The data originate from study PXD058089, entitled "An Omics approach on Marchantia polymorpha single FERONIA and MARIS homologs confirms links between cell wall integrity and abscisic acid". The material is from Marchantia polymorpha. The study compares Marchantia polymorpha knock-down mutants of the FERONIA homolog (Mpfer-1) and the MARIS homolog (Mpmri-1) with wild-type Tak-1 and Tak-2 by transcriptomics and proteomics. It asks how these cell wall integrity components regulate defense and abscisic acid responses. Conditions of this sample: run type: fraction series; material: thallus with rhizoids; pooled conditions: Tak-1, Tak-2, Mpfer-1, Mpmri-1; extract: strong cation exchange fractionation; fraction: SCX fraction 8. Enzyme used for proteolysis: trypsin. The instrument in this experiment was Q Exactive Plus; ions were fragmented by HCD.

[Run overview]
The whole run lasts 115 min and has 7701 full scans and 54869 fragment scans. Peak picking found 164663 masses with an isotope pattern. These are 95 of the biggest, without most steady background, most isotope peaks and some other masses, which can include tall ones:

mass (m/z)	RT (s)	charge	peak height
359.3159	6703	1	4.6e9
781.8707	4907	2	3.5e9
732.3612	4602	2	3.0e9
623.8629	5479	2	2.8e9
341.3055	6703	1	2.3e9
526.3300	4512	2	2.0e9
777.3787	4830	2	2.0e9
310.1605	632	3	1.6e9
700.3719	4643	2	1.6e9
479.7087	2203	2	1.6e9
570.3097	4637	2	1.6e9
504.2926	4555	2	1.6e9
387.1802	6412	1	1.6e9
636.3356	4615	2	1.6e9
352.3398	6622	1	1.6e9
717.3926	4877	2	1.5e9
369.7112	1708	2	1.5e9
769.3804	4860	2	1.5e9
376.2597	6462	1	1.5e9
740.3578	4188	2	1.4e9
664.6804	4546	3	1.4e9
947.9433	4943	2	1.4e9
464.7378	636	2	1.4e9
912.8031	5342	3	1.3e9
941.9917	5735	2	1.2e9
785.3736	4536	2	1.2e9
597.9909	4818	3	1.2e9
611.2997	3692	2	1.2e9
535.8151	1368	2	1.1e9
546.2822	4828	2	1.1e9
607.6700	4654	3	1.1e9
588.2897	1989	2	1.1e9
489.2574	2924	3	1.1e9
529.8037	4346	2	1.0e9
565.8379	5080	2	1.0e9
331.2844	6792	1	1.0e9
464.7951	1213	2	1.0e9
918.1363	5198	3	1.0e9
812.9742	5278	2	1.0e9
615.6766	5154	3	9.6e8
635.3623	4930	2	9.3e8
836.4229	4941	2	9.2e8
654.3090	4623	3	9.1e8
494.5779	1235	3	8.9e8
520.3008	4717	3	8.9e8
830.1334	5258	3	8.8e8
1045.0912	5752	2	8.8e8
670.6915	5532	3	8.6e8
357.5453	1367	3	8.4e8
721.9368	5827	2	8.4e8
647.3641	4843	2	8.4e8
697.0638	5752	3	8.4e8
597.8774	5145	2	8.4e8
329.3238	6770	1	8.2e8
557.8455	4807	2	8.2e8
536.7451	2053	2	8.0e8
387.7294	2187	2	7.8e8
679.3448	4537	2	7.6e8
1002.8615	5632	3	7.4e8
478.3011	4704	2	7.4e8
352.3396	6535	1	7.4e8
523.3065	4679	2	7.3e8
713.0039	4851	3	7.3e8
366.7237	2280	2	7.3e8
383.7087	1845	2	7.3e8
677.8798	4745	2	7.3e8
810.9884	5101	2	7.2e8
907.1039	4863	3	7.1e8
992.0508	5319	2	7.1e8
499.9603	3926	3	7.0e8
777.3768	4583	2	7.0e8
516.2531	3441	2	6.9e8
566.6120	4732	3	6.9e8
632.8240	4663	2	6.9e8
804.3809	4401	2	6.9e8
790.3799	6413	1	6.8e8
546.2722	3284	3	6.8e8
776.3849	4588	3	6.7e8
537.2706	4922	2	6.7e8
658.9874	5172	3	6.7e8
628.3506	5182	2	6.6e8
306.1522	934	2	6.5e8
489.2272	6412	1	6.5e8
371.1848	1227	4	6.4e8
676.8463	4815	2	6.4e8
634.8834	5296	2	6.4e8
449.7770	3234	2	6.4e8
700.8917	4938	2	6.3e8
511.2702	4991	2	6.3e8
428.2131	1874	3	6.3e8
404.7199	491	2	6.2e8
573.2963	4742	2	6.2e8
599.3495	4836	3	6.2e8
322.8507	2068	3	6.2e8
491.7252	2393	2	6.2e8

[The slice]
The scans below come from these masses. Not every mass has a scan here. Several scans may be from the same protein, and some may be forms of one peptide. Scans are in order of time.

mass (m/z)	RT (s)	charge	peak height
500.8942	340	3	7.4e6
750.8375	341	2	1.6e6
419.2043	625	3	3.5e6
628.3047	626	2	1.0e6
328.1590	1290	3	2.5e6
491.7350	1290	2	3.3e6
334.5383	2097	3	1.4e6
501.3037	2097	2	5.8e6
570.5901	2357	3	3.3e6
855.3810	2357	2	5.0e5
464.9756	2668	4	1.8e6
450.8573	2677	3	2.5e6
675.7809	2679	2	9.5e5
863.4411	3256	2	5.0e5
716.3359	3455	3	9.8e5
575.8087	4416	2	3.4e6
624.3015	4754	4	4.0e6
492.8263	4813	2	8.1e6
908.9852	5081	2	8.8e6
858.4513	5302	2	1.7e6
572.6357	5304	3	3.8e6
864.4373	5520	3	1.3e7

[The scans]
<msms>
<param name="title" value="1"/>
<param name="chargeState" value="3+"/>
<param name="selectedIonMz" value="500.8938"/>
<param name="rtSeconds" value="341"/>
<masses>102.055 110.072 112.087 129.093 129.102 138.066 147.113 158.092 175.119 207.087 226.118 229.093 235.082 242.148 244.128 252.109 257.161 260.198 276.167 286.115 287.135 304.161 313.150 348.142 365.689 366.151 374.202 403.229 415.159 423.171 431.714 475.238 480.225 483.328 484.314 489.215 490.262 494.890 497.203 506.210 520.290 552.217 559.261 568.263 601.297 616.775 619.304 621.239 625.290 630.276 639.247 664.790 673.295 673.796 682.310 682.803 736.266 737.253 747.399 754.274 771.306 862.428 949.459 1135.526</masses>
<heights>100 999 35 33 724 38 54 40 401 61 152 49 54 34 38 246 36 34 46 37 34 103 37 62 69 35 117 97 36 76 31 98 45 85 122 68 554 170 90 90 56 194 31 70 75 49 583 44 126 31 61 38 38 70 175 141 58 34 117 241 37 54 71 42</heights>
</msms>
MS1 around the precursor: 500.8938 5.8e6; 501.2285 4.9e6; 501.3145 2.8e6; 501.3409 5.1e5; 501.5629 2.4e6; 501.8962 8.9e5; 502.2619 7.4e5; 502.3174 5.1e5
Fragment matches: 175.119 -> y1; 304.161 -> y2; 403.229 -> y3; 490.262 -> y4; 619.304 -> y5; 747.399 -> y6; 374.202 -> y6^2; 862.428 -> y7; 431.714 -> y7^2; 949.459 -> y8; 475.238 -> y8^2; 1135.526 -> y10; 568.263 -> y10^2; 625.290 -> y11^2; 682.310 -> y12^2; 252.109 -> b2; 366.151 -> b3; 423.171 -> b4; 552.217 -> b5; 639.247 -> b6; 754.274 -> b7; 506.210 -> b9^2; 158.092 -> y1-17; 287.135 -> y2-17; 601.297 -> y5-18; 365.689 -> y6-17^2; 559.261 -> y10-18^2; 616.775 -> y11-17^2; 673.295 -> y12-18^2; 673.796 -> y12-17^2; 235.082 -> b2-17; 348.142 -> b3-18; 621.239 -> b6-18; 736.266 -> b7-18; 737.253 -> b7-17; 497.203 -> b9-18^2; 494.890 -> precursor-18^3; 229.093 -> int NN; 244.128 -> int DK; 286.115 -> int NNG; 415.159 -> int NNGE; 102.055 -> immonium E; 110.072 -> immonium H; 112.087 -> immonium R-17
Best hit: HNNGESDKESVER
How sure: 99%
Source protein: Serine/threonine-protein phosphatase (MARPO_0018s0002, A0A2R6XFB0)

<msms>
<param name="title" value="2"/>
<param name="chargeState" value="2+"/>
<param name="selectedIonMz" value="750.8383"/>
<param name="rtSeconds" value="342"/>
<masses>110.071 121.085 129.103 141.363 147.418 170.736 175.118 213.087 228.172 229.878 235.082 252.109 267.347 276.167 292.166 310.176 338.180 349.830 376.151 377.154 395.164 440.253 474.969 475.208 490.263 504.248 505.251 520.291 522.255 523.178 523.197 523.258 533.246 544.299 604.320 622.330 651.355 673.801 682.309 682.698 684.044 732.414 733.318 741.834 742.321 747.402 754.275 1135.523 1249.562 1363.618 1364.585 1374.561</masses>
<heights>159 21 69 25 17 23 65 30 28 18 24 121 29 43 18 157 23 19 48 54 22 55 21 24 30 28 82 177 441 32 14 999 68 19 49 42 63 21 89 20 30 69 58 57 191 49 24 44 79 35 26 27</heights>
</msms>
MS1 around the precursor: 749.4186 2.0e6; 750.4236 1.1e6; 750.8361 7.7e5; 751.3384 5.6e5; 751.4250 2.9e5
Same neutral mass as scan 1, in a different charge state and at about the same time. The peaks in common include that scan's b2, b7, y1, y4, y6, y10 and y12^2.
Fragment matches: 175.118 -> y1; 490.263 -> y4; 747.402 -> y6; 1135.523 -> y10; 1249.562 -> y11; 1363.618 -> y12; 682.309 -> y12^2; 252.109 -> b2; 754.275 -> b7; 673.801 -> y12-17^2; 235.082 -> b2-17; 741.834 -> precursor-18^2; 742.321 -> precursor-17^2; 110.071 -> immonium H
Best hit: HNNGESDKESVER
How sure: 99%
Source protein: Serine/threonine-protein phosphatase (MARPO_0018s0002, A0A2R6XFB0)

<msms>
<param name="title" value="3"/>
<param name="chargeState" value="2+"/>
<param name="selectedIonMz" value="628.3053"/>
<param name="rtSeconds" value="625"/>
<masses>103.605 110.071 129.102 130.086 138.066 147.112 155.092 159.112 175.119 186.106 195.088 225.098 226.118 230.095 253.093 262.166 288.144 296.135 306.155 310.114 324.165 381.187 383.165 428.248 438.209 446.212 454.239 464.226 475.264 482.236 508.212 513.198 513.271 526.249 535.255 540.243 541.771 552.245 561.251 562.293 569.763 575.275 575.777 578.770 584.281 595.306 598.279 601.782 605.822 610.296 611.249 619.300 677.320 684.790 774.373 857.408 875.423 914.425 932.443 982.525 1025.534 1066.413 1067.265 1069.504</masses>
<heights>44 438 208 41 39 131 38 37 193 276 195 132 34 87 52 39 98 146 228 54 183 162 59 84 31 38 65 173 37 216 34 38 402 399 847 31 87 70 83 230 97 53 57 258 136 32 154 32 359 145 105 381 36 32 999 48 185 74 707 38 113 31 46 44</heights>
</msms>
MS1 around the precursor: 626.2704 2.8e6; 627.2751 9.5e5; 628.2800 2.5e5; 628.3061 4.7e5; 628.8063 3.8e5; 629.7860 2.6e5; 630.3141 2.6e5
Fragment matches: 175.119 -> y1; 475.264 -> y5; 562.293 -> y6; 677.320 -> y7; 774.373 -> y8; 875.423 -> y9; 438.209 -> y9^2; 932.443 -> y10; 1069.504 -> y11; 535.255 -> y11^2; 578.770 -> y12^2; 324.165 -> b3; 381.187 -> b4; 482.236 -> b5; 857.408 -> y9-18; 914.425 -> y10-18; 526.249 -> y11-18^2; 569.763 -> y12-18^2; 306.155 -> b3-18; 464.226 -> b5-18; 159.112 -> a2; 454.239 -> a5; 619.300 -> precursor-18^2; 195.088 -> int HG; 225.098 -> int SH; 296.135 -> int HGT; 383.165 -> int SHGT; 110.071 -> immonium H
Best hit: VSHGTPDSASAAR
How sure: 99%
Source protein: Serine/threonine-protein phosphatase (MARPO_0018s0002, A0A2R6XFB0)

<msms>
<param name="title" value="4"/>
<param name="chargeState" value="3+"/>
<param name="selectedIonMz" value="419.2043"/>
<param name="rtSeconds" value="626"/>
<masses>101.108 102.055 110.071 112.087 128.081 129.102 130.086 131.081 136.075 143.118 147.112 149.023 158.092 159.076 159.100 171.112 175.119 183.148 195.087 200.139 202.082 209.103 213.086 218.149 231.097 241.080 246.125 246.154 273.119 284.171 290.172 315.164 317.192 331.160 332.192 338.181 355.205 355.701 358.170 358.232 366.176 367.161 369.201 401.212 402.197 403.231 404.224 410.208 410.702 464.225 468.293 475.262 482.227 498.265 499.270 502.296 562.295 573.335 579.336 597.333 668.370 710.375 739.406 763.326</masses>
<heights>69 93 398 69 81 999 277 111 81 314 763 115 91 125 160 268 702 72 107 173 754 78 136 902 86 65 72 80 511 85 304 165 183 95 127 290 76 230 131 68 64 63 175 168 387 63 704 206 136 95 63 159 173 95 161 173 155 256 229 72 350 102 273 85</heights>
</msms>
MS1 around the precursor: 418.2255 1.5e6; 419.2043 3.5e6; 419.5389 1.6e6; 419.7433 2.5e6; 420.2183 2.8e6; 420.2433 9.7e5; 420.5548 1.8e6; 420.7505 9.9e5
Same neutral mass as scan 3, at another charge and at about the same time. Shared peaks include scan 3's y1, y5 and y6.
Fragment matches: 175.119 -> y1; 246.154 -> y2; 317.192 -> y3; 159.100 -> y3^2; 404.224 -> y4; 475.262 -> y5; 562.295 -> y6; 158.092 -> y1-17; 464.225 -> b5-18; 763.326 -> b8-18; 110.071 -> immonium H; 112.087 -> immonium R-17
Best hit: VSHGTPDSASAAR
How sure: 99%
Source protein: Serine/threonine-protein phosphatase (MARPO_0018s0002, A0A2R6XFB0)

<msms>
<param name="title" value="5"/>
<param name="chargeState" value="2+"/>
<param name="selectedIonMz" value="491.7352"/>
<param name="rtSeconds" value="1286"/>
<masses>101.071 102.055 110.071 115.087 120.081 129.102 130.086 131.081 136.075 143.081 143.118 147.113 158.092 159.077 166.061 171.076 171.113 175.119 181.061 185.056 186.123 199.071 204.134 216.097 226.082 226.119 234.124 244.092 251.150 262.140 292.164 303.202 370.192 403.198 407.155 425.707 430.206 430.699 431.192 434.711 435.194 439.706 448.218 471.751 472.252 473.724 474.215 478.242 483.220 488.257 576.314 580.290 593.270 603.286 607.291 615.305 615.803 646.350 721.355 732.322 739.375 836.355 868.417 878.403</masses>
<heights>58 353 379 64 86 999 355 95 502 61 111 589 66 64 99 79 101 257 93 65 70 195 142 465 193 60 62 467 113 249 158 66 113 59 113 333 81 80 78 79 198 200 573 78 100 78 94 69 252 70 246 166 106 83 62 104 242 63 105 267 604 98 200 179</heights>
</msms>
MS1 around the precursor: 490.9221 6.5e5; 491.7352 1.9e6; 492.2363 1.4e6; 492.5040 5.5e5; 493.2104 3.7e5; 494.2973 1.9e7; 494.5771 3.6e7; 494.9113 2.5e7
Fragment matches: 147.113 -> y1; 262.140 -> y2; 448.218 -> y3; 576.314 -> y4; 739.375 -> y5; 370.192 -> y5^2; 868.417 -> y6; 434.711 -> y6^2; 244.092 -> b2; 407.155 -> b3; 836.355 -> b6; 129.102 -> y1-18; 130.086 -> y1-17; 430.206 -> y3-18; 431.192 -> y3-17; 425.707 -> y6-18^2; 226.082 -> b2-18; 216.097 -> a2; 483.220 -> precursor-17^2; 292.164 -> int YK; 478.242 -> int YKW; 593.270 -> int YKWD; 102.055 -> immonium E; 136.075 -> immonium Y
Best hit: NEYKWDK
How sure: 99%
Source protein: Phospholipase A-2-activating protein (AXG93_1587s1290, A0A176WP14)

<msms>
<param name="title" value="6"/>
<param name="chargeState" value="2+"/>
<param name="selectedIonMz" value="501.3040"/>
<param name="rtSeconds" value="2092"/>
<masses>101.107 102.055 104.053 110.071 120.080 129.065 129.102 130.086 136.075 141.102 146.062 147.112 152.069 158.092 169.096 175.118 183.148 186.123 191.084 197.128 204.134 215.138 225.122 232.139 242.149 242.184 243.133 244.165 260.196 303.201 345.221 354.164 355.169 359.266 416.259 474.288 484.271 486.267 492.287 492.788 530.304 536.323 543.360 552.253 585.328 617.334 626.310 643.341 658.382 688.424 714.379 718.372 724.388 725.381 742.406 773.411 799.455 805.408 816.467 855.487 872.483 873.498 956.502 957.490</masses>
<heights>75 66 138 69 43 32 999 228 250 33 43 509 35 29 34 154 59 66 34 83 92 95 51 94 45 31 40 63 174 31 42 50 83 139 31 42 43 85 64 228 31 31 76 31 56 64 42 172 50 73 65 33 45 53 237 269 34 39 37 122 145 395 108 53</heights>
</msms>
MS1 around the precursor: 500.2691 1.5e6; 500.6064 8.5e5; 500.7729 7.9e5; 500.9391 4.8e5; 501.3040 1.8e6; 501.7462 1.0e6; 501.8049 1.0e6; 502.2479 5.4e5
Fragment matches: 147.112 -> y1; 260.196 -> y2; 359.266 -> y3; 474.288 -> y4; 688.424 -> y6; 816.467 -> y7; 873.498 -> y8; 186.123 -> b2; 643.341 -> b6; 742.406 -> b7; 855.487 -> b8; 129.102 -> y1-18; 130.086 -> y1-17; 242.184 -> y2-18; 799.455 -> y7-17; 169.096 -> b2-17; 626.310 -> b6-17; 724.388 -> b7-18; 725.381 -> b7-17; 101.107 -> a1; 492.788 -> precursor-17^2
Best hit: KGQTLDVLK
How sure: 99%
Source protein: Phospholipase A-2-activating protein (AXG93_1587s1290, A0A176WP14)

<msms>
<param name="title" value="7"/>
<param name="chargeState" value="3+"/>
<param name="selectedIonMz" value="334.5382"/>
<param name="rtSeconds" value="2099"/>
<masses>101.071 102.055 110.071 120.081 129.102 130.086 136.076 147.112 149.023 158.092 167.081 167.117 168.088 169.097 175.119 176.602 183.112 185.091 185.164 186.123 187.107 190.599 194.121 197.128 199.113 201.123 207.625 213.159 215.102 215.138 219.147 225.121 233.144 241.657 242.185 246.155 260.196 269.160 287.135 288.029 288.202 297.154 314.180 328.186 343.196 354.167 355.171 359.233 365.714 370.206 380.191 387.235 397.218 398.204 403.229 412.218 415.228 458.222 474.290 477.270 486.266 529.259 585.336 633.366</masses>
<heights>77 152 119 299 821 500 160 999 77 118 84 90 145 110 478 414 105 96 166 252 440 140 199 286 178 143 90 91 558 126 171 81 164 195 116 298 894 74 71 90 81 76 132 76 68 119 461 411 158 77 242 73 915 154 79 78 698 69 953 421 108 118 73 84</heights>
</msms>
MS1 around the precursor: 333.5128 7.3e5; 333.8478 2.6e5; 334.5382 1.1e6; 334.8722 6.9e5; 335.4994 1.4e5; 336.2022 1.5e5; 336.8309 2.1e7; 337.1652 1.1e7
The same neutral mass as scan 6, at another charge and at about the same time. Recurring here: that scan's b2, y1, y2 and y4.
Fragment matches: 147.112 -> y1; 260.196 -> y2; 474.290 -> y4; 186.123 -> b2; 314.180 -> b3; 415.228 -> b4; 129.102 -> y1-18; 130.086 -> y1-17; 242.185 -> y2-18; 169.097 -> b2-17; 297.154 -> b3-17; 397.218 -> b4-18; 398.204 -> b4-17; 199.113 -> b4-18^2; 387.235 -> a4; 287.135 -> int GQT; 328.186 -> int LDV; 343.196 -> int QTL; 458.222 -> int QTLD; 101.071 -> immonium Q
Best hit: KGQTLDVLK
How sure: 99%
Source protein: Phospholipase A-2-activating protein (AXG93_1587s1290, A0A176WP14)

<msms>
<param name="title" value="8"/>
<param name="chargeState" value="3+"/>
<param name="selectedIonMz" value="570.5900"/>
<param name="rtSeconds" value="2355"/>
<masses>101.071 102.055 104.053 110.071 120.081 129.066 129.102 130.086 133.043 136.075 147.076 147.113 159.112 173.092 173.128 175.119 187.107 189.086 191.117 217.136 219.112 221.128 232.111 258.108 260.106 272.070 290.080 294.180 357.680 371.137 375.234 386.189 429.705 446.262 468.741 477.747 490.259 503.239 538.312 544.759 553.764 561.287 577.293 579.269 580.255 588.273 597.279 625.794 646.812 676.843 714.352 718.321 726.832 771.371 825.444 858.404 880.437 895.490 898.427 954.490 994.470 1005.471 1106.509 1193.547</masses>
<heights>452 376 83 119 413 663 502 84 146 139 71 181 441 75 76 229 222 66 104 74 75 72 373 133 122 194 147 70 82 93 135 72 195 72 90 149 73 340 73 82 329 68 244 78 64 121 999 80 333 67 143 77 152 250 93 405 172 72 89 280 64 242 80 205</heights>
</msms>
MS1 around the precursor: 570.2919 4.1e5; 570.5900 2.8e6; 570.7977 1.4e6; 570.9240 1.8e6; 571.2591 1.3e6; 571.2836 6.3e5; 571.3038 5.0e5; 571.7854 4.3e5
Fragment matches: 175.119 -> y1; 375.234 -> y3; 490.259 -> y4; 577.293 -> y5; 714.352 -> y6; 357.680 -> y6^2; 771.371 -> y7; 386.189 -> y7^2; 858.404 -> y8; 429.705 -> y8^2; 1005.471 -> y9; 503.239 -> y9^2; 1106.509 -> y10; 553.764 -> y10^2; 1193.547 -> y11; 597.279 -> y11^2; 646.812 -> y12^2; 726.832 -> y13^2; 129.066 -> b2; 258.108 -> b3; 544.759 -> y10-18^2; 588.273 -> y11-18^2; 718.321 -> y13-17^2; 101.071 -> a2; 159.112 -> int VS-28; 187.107 -> int VS; 189.086 -> int ST; 232.111 -> int C[Carbamidomethyl]V-28; 260.106 -> int C[Carbamidomethyl]V; 272.070 -> int EC[Carbamidomethyl]-18; 290.080 -> int EC[Carbamidomethyl]; 102.055 -> immonium E; 110.071 -> immonium H; 120.081 -> immonium F; 133.043 -> immonium C(cam)
Best hit: GAEC[Carbamidomethyl]VSTFSGHSDTVR
How sure: 99%
Source protein: Phospholipase A-2-activating protein (AXG93_1587s1290, A0A176WP14)

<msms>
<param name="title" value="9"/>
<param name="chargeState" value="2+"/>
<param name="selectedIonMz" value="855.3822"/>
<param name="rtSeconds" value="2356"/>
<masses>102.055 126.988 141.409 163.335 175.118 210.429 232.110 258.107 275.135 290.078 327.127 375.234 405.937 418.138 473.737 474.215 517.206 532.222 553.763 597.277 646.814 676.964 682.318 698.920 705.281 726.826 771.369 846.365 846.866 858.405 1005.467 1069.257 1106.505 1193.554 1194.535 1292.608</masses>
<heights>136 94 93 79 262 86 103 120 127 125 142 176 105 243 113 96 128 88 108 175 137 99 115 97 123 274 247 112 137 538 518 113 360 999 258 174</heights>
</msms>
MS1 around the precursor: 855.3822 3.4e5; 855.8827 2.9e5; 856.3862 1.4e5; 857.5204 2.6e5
The same neutral mass as scan 8, at another charge and at about the same time. The peaks in common include that scan's y8, y9, y10, y10^2, y11, y11^2, y12^2 and y13^2.
Fragment matches: 175.118 -> y1; 375.234 -> y3; 771.369 -> y7; 858.405 -> y8; 1005.467 -> y9; 1106.505 -> y10; 553.763 -> y10^2; 1193.554 -> y11; 597.277 -> y11^2; 1292.608 -> y12; 646.814 -> y12^2; 726.826 -> y13^2; 258.107 -> b3; 418.138 -> b4; 517.206 -> b5; 705.281 -> b7; 846.365 -> precursor-18^2; 846.866 -> precursor-17^2; 290.078 -> int EC[Carbamidomethyl]; 102.055 -> immonium E
Best hit: GAEC[Carbamidomethyl]VSTFSGHSDTVR
How sure: 99%
Source protein: Phospholipase A-2-activating protein (AXG93_1587s1290, A0A176WP14)

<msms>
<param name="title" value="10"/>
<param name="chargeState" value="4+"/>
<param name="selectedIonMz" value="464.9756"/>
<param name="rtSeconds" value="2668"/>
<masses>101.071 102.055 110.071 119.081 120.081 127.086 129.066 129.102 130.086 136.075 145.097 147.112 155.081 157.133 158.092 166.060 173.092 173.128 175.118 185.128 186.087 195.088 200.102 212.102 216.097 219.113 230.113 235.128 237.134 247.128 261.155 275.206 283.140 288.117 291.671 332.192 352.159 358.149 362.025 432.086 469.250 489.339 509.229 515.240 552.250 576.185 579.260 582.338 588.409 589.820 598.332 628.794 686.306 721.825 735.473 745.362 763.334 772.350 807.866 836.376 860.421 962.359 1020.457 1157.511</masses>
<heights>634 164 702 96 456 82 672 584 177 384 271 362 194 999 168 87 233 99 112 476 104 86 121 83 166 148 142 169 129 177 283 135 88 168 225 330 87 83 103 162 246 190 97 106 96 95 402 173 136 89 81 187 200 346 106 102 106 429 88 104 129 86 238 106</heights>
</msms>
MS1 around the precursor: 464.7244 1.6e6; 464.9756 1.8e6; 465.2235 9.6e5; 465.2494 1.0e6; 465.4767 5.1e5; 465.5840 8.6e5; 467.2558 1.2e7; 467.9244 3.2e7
Fragment matches: 147.112 -> y1; 261.155 -> y2; 332.192 -> y3; 469.250 -> y4; 235.128 -> y4^2; 582.338 -> y5; 291.671 -> y5^2; 860.421 -> y7; 1020.457 -> y8; 1157.511 -> y9; 579.260 -> y9^2; 628.794 -> y10^2; 686.306 -> y11^2; 721.825 -> y12^2; 772.350 -> y13^2; 515.240 -> y13^3; 807.866 -> y14^2; 836.376 -> y15^2; 185.128 -> b2; 129.102 -> y1-18; 130.086 -> y1-17; 157.133 -> a2; 101.071 -> int AG-28; 129.066 -> int AG; 145.097 -> int AT-28; 155.081 -> int AT-18; 158.092 -> int AN-28; 173.092 -> int AT; 186.087 -> int AN; 200.102 -> int AGA; 212.102 -> int GAT-18; 230.113 -> int GAT; 237.134 -> int VH; 288.117 -> int TAD; 352.159 -> int DVH; 576.185 -> int HC[Carbamidomethyl]YD; 110.071 -> immonium H; 136.075 -> immonium Y
Best hit: LAGATADVHC[Carbamidomethyl]YDIHANK via the M+1 peak
How sure: 99%
Source protein: Serine/threonine-protein phosphatase (MARPO_0018s0002, A0A2R6XFB0)

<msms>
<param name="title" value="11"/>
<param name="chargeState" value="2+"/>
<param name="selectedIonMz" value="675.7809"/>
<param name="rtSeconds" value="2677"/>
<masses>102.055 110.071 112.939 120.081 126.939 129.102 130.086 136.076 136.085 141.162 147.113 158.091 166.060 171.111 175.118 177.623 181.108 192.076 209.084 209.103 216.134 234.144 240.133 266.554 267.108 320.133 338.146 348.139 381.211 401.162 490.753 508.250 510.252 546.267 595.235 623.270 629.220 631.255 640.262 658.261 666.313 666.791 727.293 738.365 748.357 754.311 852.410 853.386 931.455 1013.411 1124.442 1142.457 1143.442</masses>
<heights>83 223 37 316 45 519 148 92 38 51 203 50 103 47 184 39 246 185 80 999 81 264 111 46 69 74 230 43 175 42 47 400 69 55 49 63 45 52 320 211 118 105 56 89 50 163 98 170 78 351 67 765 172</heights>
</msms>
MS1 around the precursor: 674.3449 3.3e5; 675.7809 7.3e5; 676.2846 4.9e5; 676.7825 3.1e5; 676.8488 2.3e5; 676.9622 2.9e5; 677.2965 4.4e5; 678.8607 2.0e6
Fragment matches: 175.118 -> y1; 508.250 -> y4; 623.270 -> y5; 754.311 -> y6; 853.386 -> y7; 1013.411 -> y8; 1142.457 -> y9; 640.262 -> y10^2; 209.103 -> b2; 338.146 -> b3; 158.091 -> y1-17; 1124.442 -> y9-18; 631.255 -> y10-18^2; 320.133 -> b3-18; 181.108 -> a2; 267.108 -> int HE; 102.055 -> immonium E; 110.071 -> immonium H; 120.081 -> immonium F
Best hit: AHEC[Carbamidomethyl]VMDGFER
How sure: 99%
Source protein: Serine/threonine-protein phosphatase (MARPO_0018s0002, A0A2R6XFB0)

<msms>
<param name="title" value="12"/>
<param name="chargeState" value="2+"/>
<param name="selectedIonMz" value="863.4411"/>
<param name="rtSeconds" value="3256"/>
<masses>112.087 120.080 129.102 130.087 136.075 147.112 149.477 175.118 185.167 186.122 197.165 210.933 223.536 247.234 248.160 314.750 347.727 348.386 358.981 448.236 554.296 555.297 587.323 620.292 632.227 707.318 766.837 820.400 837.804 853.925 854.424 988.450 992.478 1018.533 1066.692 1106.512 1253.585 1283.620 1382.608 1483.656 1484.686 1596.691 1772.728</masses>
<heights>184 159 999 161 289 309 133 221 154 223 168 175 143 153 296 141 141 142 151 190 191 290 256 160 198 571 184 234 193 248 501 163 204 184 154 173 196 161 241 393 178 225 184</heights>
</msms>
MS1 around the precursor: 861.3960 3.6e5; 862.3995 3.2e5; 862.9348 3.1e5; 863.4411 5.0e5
Fragment matches: 147.112 -> y1; 248.160 -> y2; 448.236 -> y4; 620.292 -> y6; 707.318 -> y7; 820.400 -> y8; 992.478 -> y10; 1106.512 -> y11; 1253.585 -> y12; 1483.656 -> y14; 1018.533 -> b9; 129.102 -> y1-18; 130.087 -> y1-17; 853.925 -> precursor-18^2; 854.424 -> precursor-17^2; 120.080 -> immonium F
Best hit: KLTEFNTAISGDEATK via the M+1 peak
How sure: 99%
Source protein: Phospholipase A-2-activating protein (AXG93_1587s1290, A0A176WP14)

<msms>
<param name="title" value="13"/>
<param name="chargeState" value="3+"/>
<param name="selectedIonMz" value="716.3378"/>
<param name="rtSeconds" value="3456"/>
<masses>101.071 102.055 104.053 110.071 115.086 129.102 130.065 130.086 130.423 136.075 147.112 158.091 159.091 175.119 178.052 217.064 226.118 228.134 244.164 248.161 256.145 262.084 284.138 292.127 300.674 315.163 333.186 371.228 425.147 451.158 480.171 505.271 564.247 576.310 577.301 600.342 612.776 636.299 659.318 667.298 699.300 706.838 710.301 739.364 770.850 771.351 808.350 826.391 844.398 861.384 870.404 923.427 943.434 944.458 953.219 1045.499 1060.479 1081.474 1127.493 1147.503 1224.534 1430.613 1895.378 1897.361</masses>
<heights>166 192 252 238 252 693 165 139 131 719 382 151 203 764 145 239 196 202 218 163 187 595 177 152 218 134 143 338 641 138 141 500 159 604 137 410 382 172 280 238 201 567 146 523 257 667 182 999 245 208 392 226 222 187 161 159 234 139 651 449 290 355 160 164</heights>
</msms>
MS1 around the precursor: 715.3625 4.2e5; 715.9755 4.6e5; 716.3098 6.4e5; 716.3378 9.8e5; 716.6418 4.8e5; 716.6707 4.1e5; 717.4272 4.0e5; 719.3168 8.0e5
Fragment matches: 175.119 -> y1; 333.186 -> y3; 505.271 -> y5; 576.310 -> y6; 739.364 -> y7; 870.404 -> y8; 1127.493 -> y10; 564.247 -> y10^2; 1224.534 -> y11; 612.776 -> y11^2; 371.228 -> b3; 826.391 -> b8; 158.091 -> y1-17; 102.055 -> immonium E; 104.053 -> immonium M; 136.075 -> immonium Y
Best hit: KLEPEGDGPPPC[Carbamidomethyl]MYATASAR
How sure: 99%
Source protein: Serine/threonine-protein phosphatase (MARPO_0018s0002, A0A2R6XFB0)

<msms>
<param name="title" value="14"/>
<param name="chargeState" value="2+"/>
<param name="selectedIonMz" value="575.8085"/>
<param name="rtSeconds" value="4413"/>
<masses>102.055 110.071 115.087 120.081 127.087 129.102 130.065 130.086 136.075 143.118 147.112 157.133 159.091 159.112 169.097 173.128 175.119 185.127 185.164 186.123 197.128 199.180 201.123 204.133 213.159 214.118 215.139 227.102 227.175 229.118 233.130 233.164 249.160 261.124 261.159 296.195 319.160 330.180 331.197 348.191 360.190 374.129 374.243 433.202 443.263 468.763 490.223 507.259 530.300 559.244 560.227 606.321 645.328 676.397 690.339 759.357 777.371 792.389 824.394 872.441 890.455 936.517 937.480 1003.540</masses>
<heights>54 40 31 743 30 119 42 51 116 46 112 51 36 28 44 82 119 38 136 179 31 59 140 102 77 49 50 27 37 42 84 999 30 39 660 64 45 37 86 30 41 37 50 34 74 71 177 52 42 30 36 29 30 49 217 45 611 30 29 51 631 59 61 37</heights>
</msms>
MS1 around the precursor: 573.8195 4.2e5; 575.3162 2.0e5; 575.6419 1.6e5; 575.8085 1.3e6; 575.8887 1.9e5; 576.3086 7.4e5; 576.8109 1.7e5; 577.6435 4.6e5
Fragment matches: 147.112 -> y1; 204.133 -> y2; 319.160 -> y3; 433.202 -> y4; 490.223 -> y5; 690.339 -> y7; 777.371 -> y8; 890.455 -> y9; 1003.540 -> y10; 261.159 -> b2; 374.243 -> b3; 129.102 -> y1-18; 130.086 -> y1-17; 186.123 -> y2-18; 559.244 -> y6-18; 560.227 -> y6-17; 759.357 -> y8-18; 872.441 -> y9-18; 443.263 -> b4-18; 233.164 -> a2; 173.128 -> int LS-28; 199.180 -> int LL-28; 201.123 -> int LS; 227.175 -> int LL; 374.129 -> int SGND; 120.081 -> immonium F
Best hit: FLLSISGNDGK
How sure: 99%
Source protein: Serine/threonine-protein phosphatase (MARPO_0018s0002, A0A2R6XFB0)

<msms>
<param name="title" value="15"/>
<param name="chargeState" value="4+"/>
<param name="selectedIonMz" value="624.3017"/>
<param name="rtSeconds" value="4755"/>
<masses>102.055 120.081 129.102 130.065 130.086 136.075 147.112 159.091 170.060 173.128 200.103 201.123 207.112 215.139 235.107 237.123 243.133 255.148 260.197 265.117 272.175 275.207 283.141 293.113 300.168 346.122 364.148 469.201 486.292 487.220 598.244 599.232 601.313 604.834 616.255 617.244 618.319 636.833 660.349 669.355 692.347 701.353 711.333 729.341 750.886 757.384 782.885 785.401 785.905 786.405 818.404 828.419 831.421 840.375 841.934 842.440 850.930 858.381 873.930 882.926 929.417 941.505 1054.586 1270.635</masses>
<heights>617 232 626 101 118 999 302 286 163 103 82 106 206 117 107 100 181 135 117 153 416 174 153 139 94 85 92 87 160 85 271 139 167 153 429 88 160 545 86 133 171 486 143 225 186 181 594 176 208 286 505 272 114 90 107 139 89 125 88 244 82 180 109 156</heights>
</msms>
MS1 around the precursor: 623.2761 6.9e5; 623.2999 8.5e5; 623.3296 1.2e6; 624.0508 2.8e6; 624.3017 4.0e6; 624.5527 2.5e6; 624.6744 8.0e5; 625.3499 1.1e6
Fragment matches: 147.112 -> y1; 275.207 -> y2; 757.384 -> y6; 828.419 -> y7; 941.505 -> y8; 1054.586 -> y9; 601.313 -> y10^2; 636.833 -> y11^2; 701.353 -> y12^2; 782.885 -> y13^2; 818.404 -> y14^2; 882.926 -> y15^2; 200.103 -> b2; 616.255 -> b6; 729.341 -> b7; 858.381 -> b8; 929.417 -> b9; 129.102 -> y1-18; 130.086 -> y1-17; 604.834 -> y11-64^2; 669.355 -> y12-64^2; 692.347 -> y12-18^2; 750.886 -> y13-64^2; 786.405 -> y14-64^2; 850.930 -> y15-64^2; 469.201 -> b5-18; 598.244 -> b6-18; 599.232 -> b6-17; 711.333 -> b7-18; 840.375 -> b8-18; 207.112 -> int AY-28; 215.139 -> int EL-28; 235.107 -> int AY; 243.133 -> int EL; 265.117 -> int YE-28; 293.113 -> int YE; 346.122 -> int SEE; 364.148 -> int EAY; 102.055 -> immonium E; 136.075 -> immonium Y
Best hit: QAASEELEAYEAM[Oxidation]LLAHESEKK via the M+1 peak
How sure: 99%
Source protein: Phospholipase A-2-activating protein (AXG93_1587s1290, A0A176WP14)

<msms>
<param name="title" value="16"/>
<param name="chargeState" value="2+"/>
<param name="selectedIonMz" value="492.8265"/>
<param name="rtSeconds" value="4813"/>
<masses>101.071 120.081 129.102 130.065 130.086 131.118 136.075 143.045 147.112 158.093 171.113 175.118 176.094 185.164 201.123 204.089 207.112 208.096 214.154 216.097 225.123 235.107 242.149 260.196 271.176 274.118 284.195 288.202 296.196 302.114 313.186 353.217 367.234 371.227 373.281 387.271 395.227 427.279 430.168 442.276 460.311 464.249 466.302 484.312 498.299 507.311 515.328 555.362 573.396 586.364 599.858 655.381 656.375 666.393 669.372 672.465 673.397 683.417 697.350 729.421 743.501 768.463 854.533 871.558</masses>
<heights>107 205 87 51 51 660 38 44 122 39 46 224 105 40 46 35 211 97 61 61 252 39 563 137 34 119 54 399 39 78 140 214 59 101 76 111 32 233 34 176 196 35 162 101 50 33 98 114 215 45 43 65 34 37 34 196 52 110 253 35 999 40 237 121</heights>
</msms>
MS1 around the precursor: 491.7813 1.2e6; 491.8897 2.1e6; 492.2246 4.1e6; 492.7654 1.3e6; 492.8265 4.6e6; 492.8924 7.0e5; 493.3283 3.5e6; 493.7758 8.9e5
Fragment matches: 147.112 -> y1; 260.196 -> y2; 373.281 -> y3; 460.311 -> y4; 573.396 -> y5; 672.465 -> y6; 743.501 -> y7; 871.558 -> y8; 242.149 -> b2; 313.186 -> b3; 129.102 -> y1-18; 130.086 -> y1-17; 854.533 -> y8-17; 427.279 -> y8-18^2; 225.123 -> b2-17; 395.227 -> b4-17; 214.154 -> a2; 484.312 -> precursor-17^2; 171.113 -> int AV; 201.123 -> int LS; 284.195 -> int AVL; 371.227 -> int AVLS; 101.071 -> immonium Q
Best hit: LQAVLSILK
How sure: 99%
Source protein: Phospholipase A-2-activating protein (AXG93_1587s1290, A0A176WP14)

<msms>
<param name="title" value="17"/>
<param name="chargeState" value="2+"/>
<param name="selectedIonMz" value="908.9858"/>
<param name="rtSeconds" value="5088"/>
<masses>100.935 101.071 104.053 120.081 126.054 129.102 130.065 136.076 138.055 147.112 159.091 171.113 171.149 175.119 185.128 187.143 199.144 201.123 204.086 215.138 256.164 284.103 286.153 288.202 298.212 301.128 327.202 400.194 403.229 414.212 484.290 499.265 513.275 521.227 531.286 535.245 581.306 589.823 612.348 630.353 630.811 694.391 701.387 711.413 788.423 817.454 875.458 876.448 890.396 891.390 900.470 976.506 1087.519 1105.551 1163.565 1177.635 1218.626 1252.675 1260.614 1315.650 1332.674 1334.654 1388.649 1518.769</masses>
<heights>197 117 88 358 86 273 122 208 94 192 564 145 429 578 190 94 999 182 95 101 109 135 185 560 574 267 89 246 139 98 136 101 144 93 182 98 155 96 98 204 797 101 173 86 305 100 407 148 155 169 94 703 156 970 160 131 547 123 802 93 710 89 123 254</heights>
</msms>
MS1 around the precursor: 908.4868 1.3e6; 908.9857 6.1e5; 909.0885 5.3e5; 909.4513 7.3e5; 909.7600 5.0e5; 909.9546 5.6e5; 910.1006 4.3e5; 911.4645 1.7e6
Fragment matches: 175.119 -> y1; 288.202 -> y2; 403.229 -> y3; 531.286 -> y4; 630.353 -> y5; 701.387 -> y6; 788.423 -> y7; 875.458 -> y8; 976.506 -> y9; 1105.551 -> y10; 1218.626 -> y11; 1332.674 -> y12; 1518.769 -> y13; 199.144 -> b2; 298.212 -> b3; 484.290 -> b4; 711.413 -> b6; 513.275 -> y4-18; 612.348 -> y5-18; 1315.650 -> y12-17; 581.306 -> b5-17; 694.391 -> b6-17; 171.149 -> a2; 171.113 -> int AV; 286.153 -> int VW; 301.128 -> int WN; 400.194 -> int VWN; 414.212 -> int WNL; 499.265 -> int VVWN; 101.071 -> immonium Q; 159.091 -> immonium W
Best hit: VVVWNLETSSAVQDLR via the M+1 peak
How sure: 99%
Source protein: Phospholipase A-2-activating protein (AXG93_1587s1290, A0A176WP14)

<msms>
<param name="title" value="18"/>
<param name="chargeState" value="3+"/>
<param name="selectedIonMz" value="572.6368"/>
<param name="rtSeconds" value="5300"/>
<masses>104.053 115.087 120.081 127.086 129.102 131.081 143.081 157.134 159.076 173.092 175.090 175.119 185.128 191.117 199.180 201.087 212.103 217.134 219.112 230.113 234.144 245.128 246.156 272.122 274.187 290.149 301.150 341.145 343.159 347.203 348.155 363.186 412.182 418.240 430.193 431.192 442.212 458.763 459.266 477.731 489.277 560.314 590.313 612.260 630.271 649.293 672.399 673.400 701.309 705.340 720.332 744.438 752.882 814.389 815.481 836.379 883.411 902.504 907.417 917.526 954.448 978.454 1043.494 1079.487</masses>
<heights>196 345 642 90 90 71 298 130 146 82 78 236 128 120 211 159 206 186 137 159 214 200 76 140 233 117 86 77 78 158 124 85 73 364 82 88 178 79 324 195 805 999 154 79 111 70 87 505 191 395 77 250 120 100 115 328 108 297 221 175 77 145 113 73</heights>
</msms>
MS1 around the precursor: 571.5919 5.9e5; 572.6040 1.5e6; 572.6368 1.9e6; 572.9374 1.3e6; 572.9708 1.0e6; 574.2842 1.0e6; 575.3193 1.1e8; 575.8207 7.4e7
Fragment matches: 175.119 -> y1; 246.156 -> y2; 347.203 -> y3; 418.240 -> y4; 489.277 -> y5; 560.314 -> y6; 673.400 -> y7; 744.438 -> y8; 902.504 -> y10; 159.076 -> b2; 230.113 -> b3; 301.150 -> b4; 430.193 -> b5; 630.271 -> b7; 701.309 -> b8; 814.389 -> b9; 1043.494 -> b12; 212.103 -> b3-18; 412.182 -> b5-18; 612.260 -> b7-18; 883.411 -> b10-18; 954.448 -> b11-18; 131.081 -> a2; 115.087 -> int AA-28; 143.081 -> int AA; 157.134 -> int AI-28; 173.092 -> int AT; 185.128 -> int AI; 201.087 -> int AE; 272.122 -> int AAE; 343.159 -> int AAEA
Best hit: ASAAEAEAISAALAAATAR
How sure: 99%
Source protein: Serine/threonine-protein phosphatase (MARPO_0018s0002, A0A2R6XFB0)

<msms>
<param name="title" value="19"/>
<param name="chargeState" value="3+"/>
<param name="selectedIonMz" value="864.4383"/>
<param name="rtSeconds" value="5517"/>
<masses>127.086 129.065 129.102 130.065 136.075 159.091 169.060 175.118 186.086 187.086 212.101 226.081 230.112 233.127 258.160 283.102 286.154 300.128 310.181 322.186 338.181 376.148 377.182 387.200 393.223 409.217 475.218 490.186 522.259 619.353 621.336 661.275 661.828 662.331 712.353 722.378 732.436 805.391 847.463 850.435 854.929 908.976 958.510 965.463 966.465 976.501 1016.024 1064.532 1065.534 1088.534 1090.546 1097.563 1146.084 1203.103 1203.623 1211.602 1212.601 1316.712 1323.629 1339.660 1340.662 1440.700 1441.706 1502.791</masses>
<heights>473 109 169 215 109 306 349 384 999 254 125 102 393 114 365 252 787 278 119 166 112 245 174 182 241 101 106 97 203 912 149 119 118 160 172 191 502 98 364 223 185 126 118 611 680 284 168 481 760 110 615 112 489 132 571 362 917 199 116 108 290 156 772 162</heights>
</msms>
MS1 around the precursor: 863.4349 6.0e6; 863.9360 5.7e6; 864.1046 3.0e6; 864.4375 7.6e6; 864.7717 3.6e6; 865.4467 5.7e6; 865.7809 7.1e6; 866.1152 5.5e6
Fragment matches: 175.118 -> y1; 338.181 -> y2; 409.217 -> y3; 619.353 -> y5; 310.181 -> y5^2; 732.436 -> y6; 847.463 -> y7; 976.501 -> y8; 1090.546 -> y9; 1203.623 -> y10; 1316.712 -> y11; 1502.791 -> y12; 908.976 -> y15^2; 958.510 -> y16^2; 1016.024 -> y17^2; 1097.563 -> y18^2; 1146.084 -> y19^2; 1203.103 -> y20^2; 186.086 -> b2; 300.128 -> b3; 169.060 -> b2-17; 283.102 -> b3-17; 212.101 -> int NP; 376.148 -> int PYD; 475.218 -> int PYDV; 661.275 -> int PYDVAD; 136.075 -> immonium Y; 159.091 -> immonium W
Best hit: GQNPYDVADKWLLNEDLPLAYR via the M+1 peak
How sure: 99%
Source protein: Phospholipase A-2-activating protein (AXG93_1587s1290, A0A176WP14)

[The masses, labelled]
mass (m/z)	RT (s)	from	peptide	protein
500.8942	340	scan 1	HNNGESDKESVER	Serine/threonine-protein phosphatase (A0A2R6XFB0)
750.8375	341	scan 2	HNNGESDKESVER	Serine/threonine-protein phosphatase (A0A2R6XFB0)
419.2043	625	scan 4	VSHGTPDSASAAR	Serine/threonine-protein phosphatase (A0A2R6XFB0)
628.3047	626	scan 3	VSHGTPDSASAAR	Serine/threonine-protein phosphatase (A0A2R6XFB0)
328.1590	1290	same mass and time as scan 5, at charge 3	NEYKWDK	Phospholipase A-2-activating protein (A0A176WP14)
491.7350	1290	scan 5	NEYKWDK	Phospholipase A-2-activating protein (A0A176WP14)
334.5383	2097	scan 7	KGQTLDVLK	Phospholipase A-2-activating protein (A0A176WP14)
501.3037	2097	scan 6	KGQTLDVLK	Phospholipase A-2-activating protein (A0A176WP14)
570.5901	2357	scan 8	GAEC[Carbamidomethyl]VSTFSGHSDTVR	Phospholipase A-2-activating protein (A0A176WP14)
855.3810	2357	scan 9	GAEC[Carbamidomethyl]VSTFSGHSDTVR	Phospholipase A-2-activating protein (A0A176WP14)
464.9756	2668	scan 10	LAGATADVHC[Carbamidomethyl]YDIHANK via the M+1 peak	Serine/threonine-protein phosphatase (A0A2R6XFB0)
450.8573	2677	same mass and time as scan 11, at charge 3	AHEC[Carbamidomethyl]VMDGFER	Serine/threonine-protein phosphatase (A0A2R6XFB0)
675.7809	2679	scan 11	AHEC[Carbamidomethyl]VMDGFER	Serine/threonine-protein phosphatase (A0A2R6XFB0)
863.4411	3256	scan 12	KLTEFNTAISGDEATK via the M+1 peak	Phospholipase A-2-activating protein (A0A176WP14)
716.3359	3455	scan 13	KLEPEGDGPPPC[Carbamidomethyl]MYATASAR	Serine/threonine-protein phosphatase (A0A2R6XFB0)
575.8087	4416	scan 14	FLLSISGNDGK	Serine/threonine-protein phosphatase (A0A2R6XFB0)
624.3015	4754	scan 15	QAASEELEAYEAM[Oxidation]LLAHESEKK via the M+1 peak	Phospholipase A-2-activating protein (A0A176WP14)
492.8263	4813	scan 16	LQAVLSILK	Phospholipase A-2-activating protein (A0A176WP14)
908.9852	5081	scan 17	VVVWNLETSSAVQDLR via the M+1 peak	Phospholipase A-2-activating protein (A0A176WP14)
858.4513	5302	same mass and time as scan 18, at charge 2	ASAAEAEAISAALAAATAR	Serine/threonine-protein phosphatase (A0A2R6XFB0)
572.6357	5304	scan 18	ASAAEAEAISAALAAATAR	Serine/threonine-protein phosphatase (A0A2R6XFB0)
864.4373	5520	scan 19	GQNPYDVADKWLLNEDLPLAYR via the M+1 peak	Phospholipase A-2-activating protein (A0A176WP14)

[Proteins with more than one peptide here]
- Scans 1, 2, 3, 4, 10, 11, 13, 14 and 18: 7 peptides of Serine/threonine-protein phosphatase (MARPO_0018s0002, A0A2R6XFB0). These scans cover residues 109-125, 204-214, 234-253, 499-530, 605-617 and 884-894 of its 984 residues.
- Scans 5, 6, 7, 8, 9, 12, 15, 16, 17 and 19: 8 peptides of Phospholipase A-2-activating protein (AXG93_1587s1290, A0A176WP14). These scans cover residues 93-108, 139-147, 178-193, 300-321, 364-370, 414-435, 524-539 and 551-559 of its 758 residues.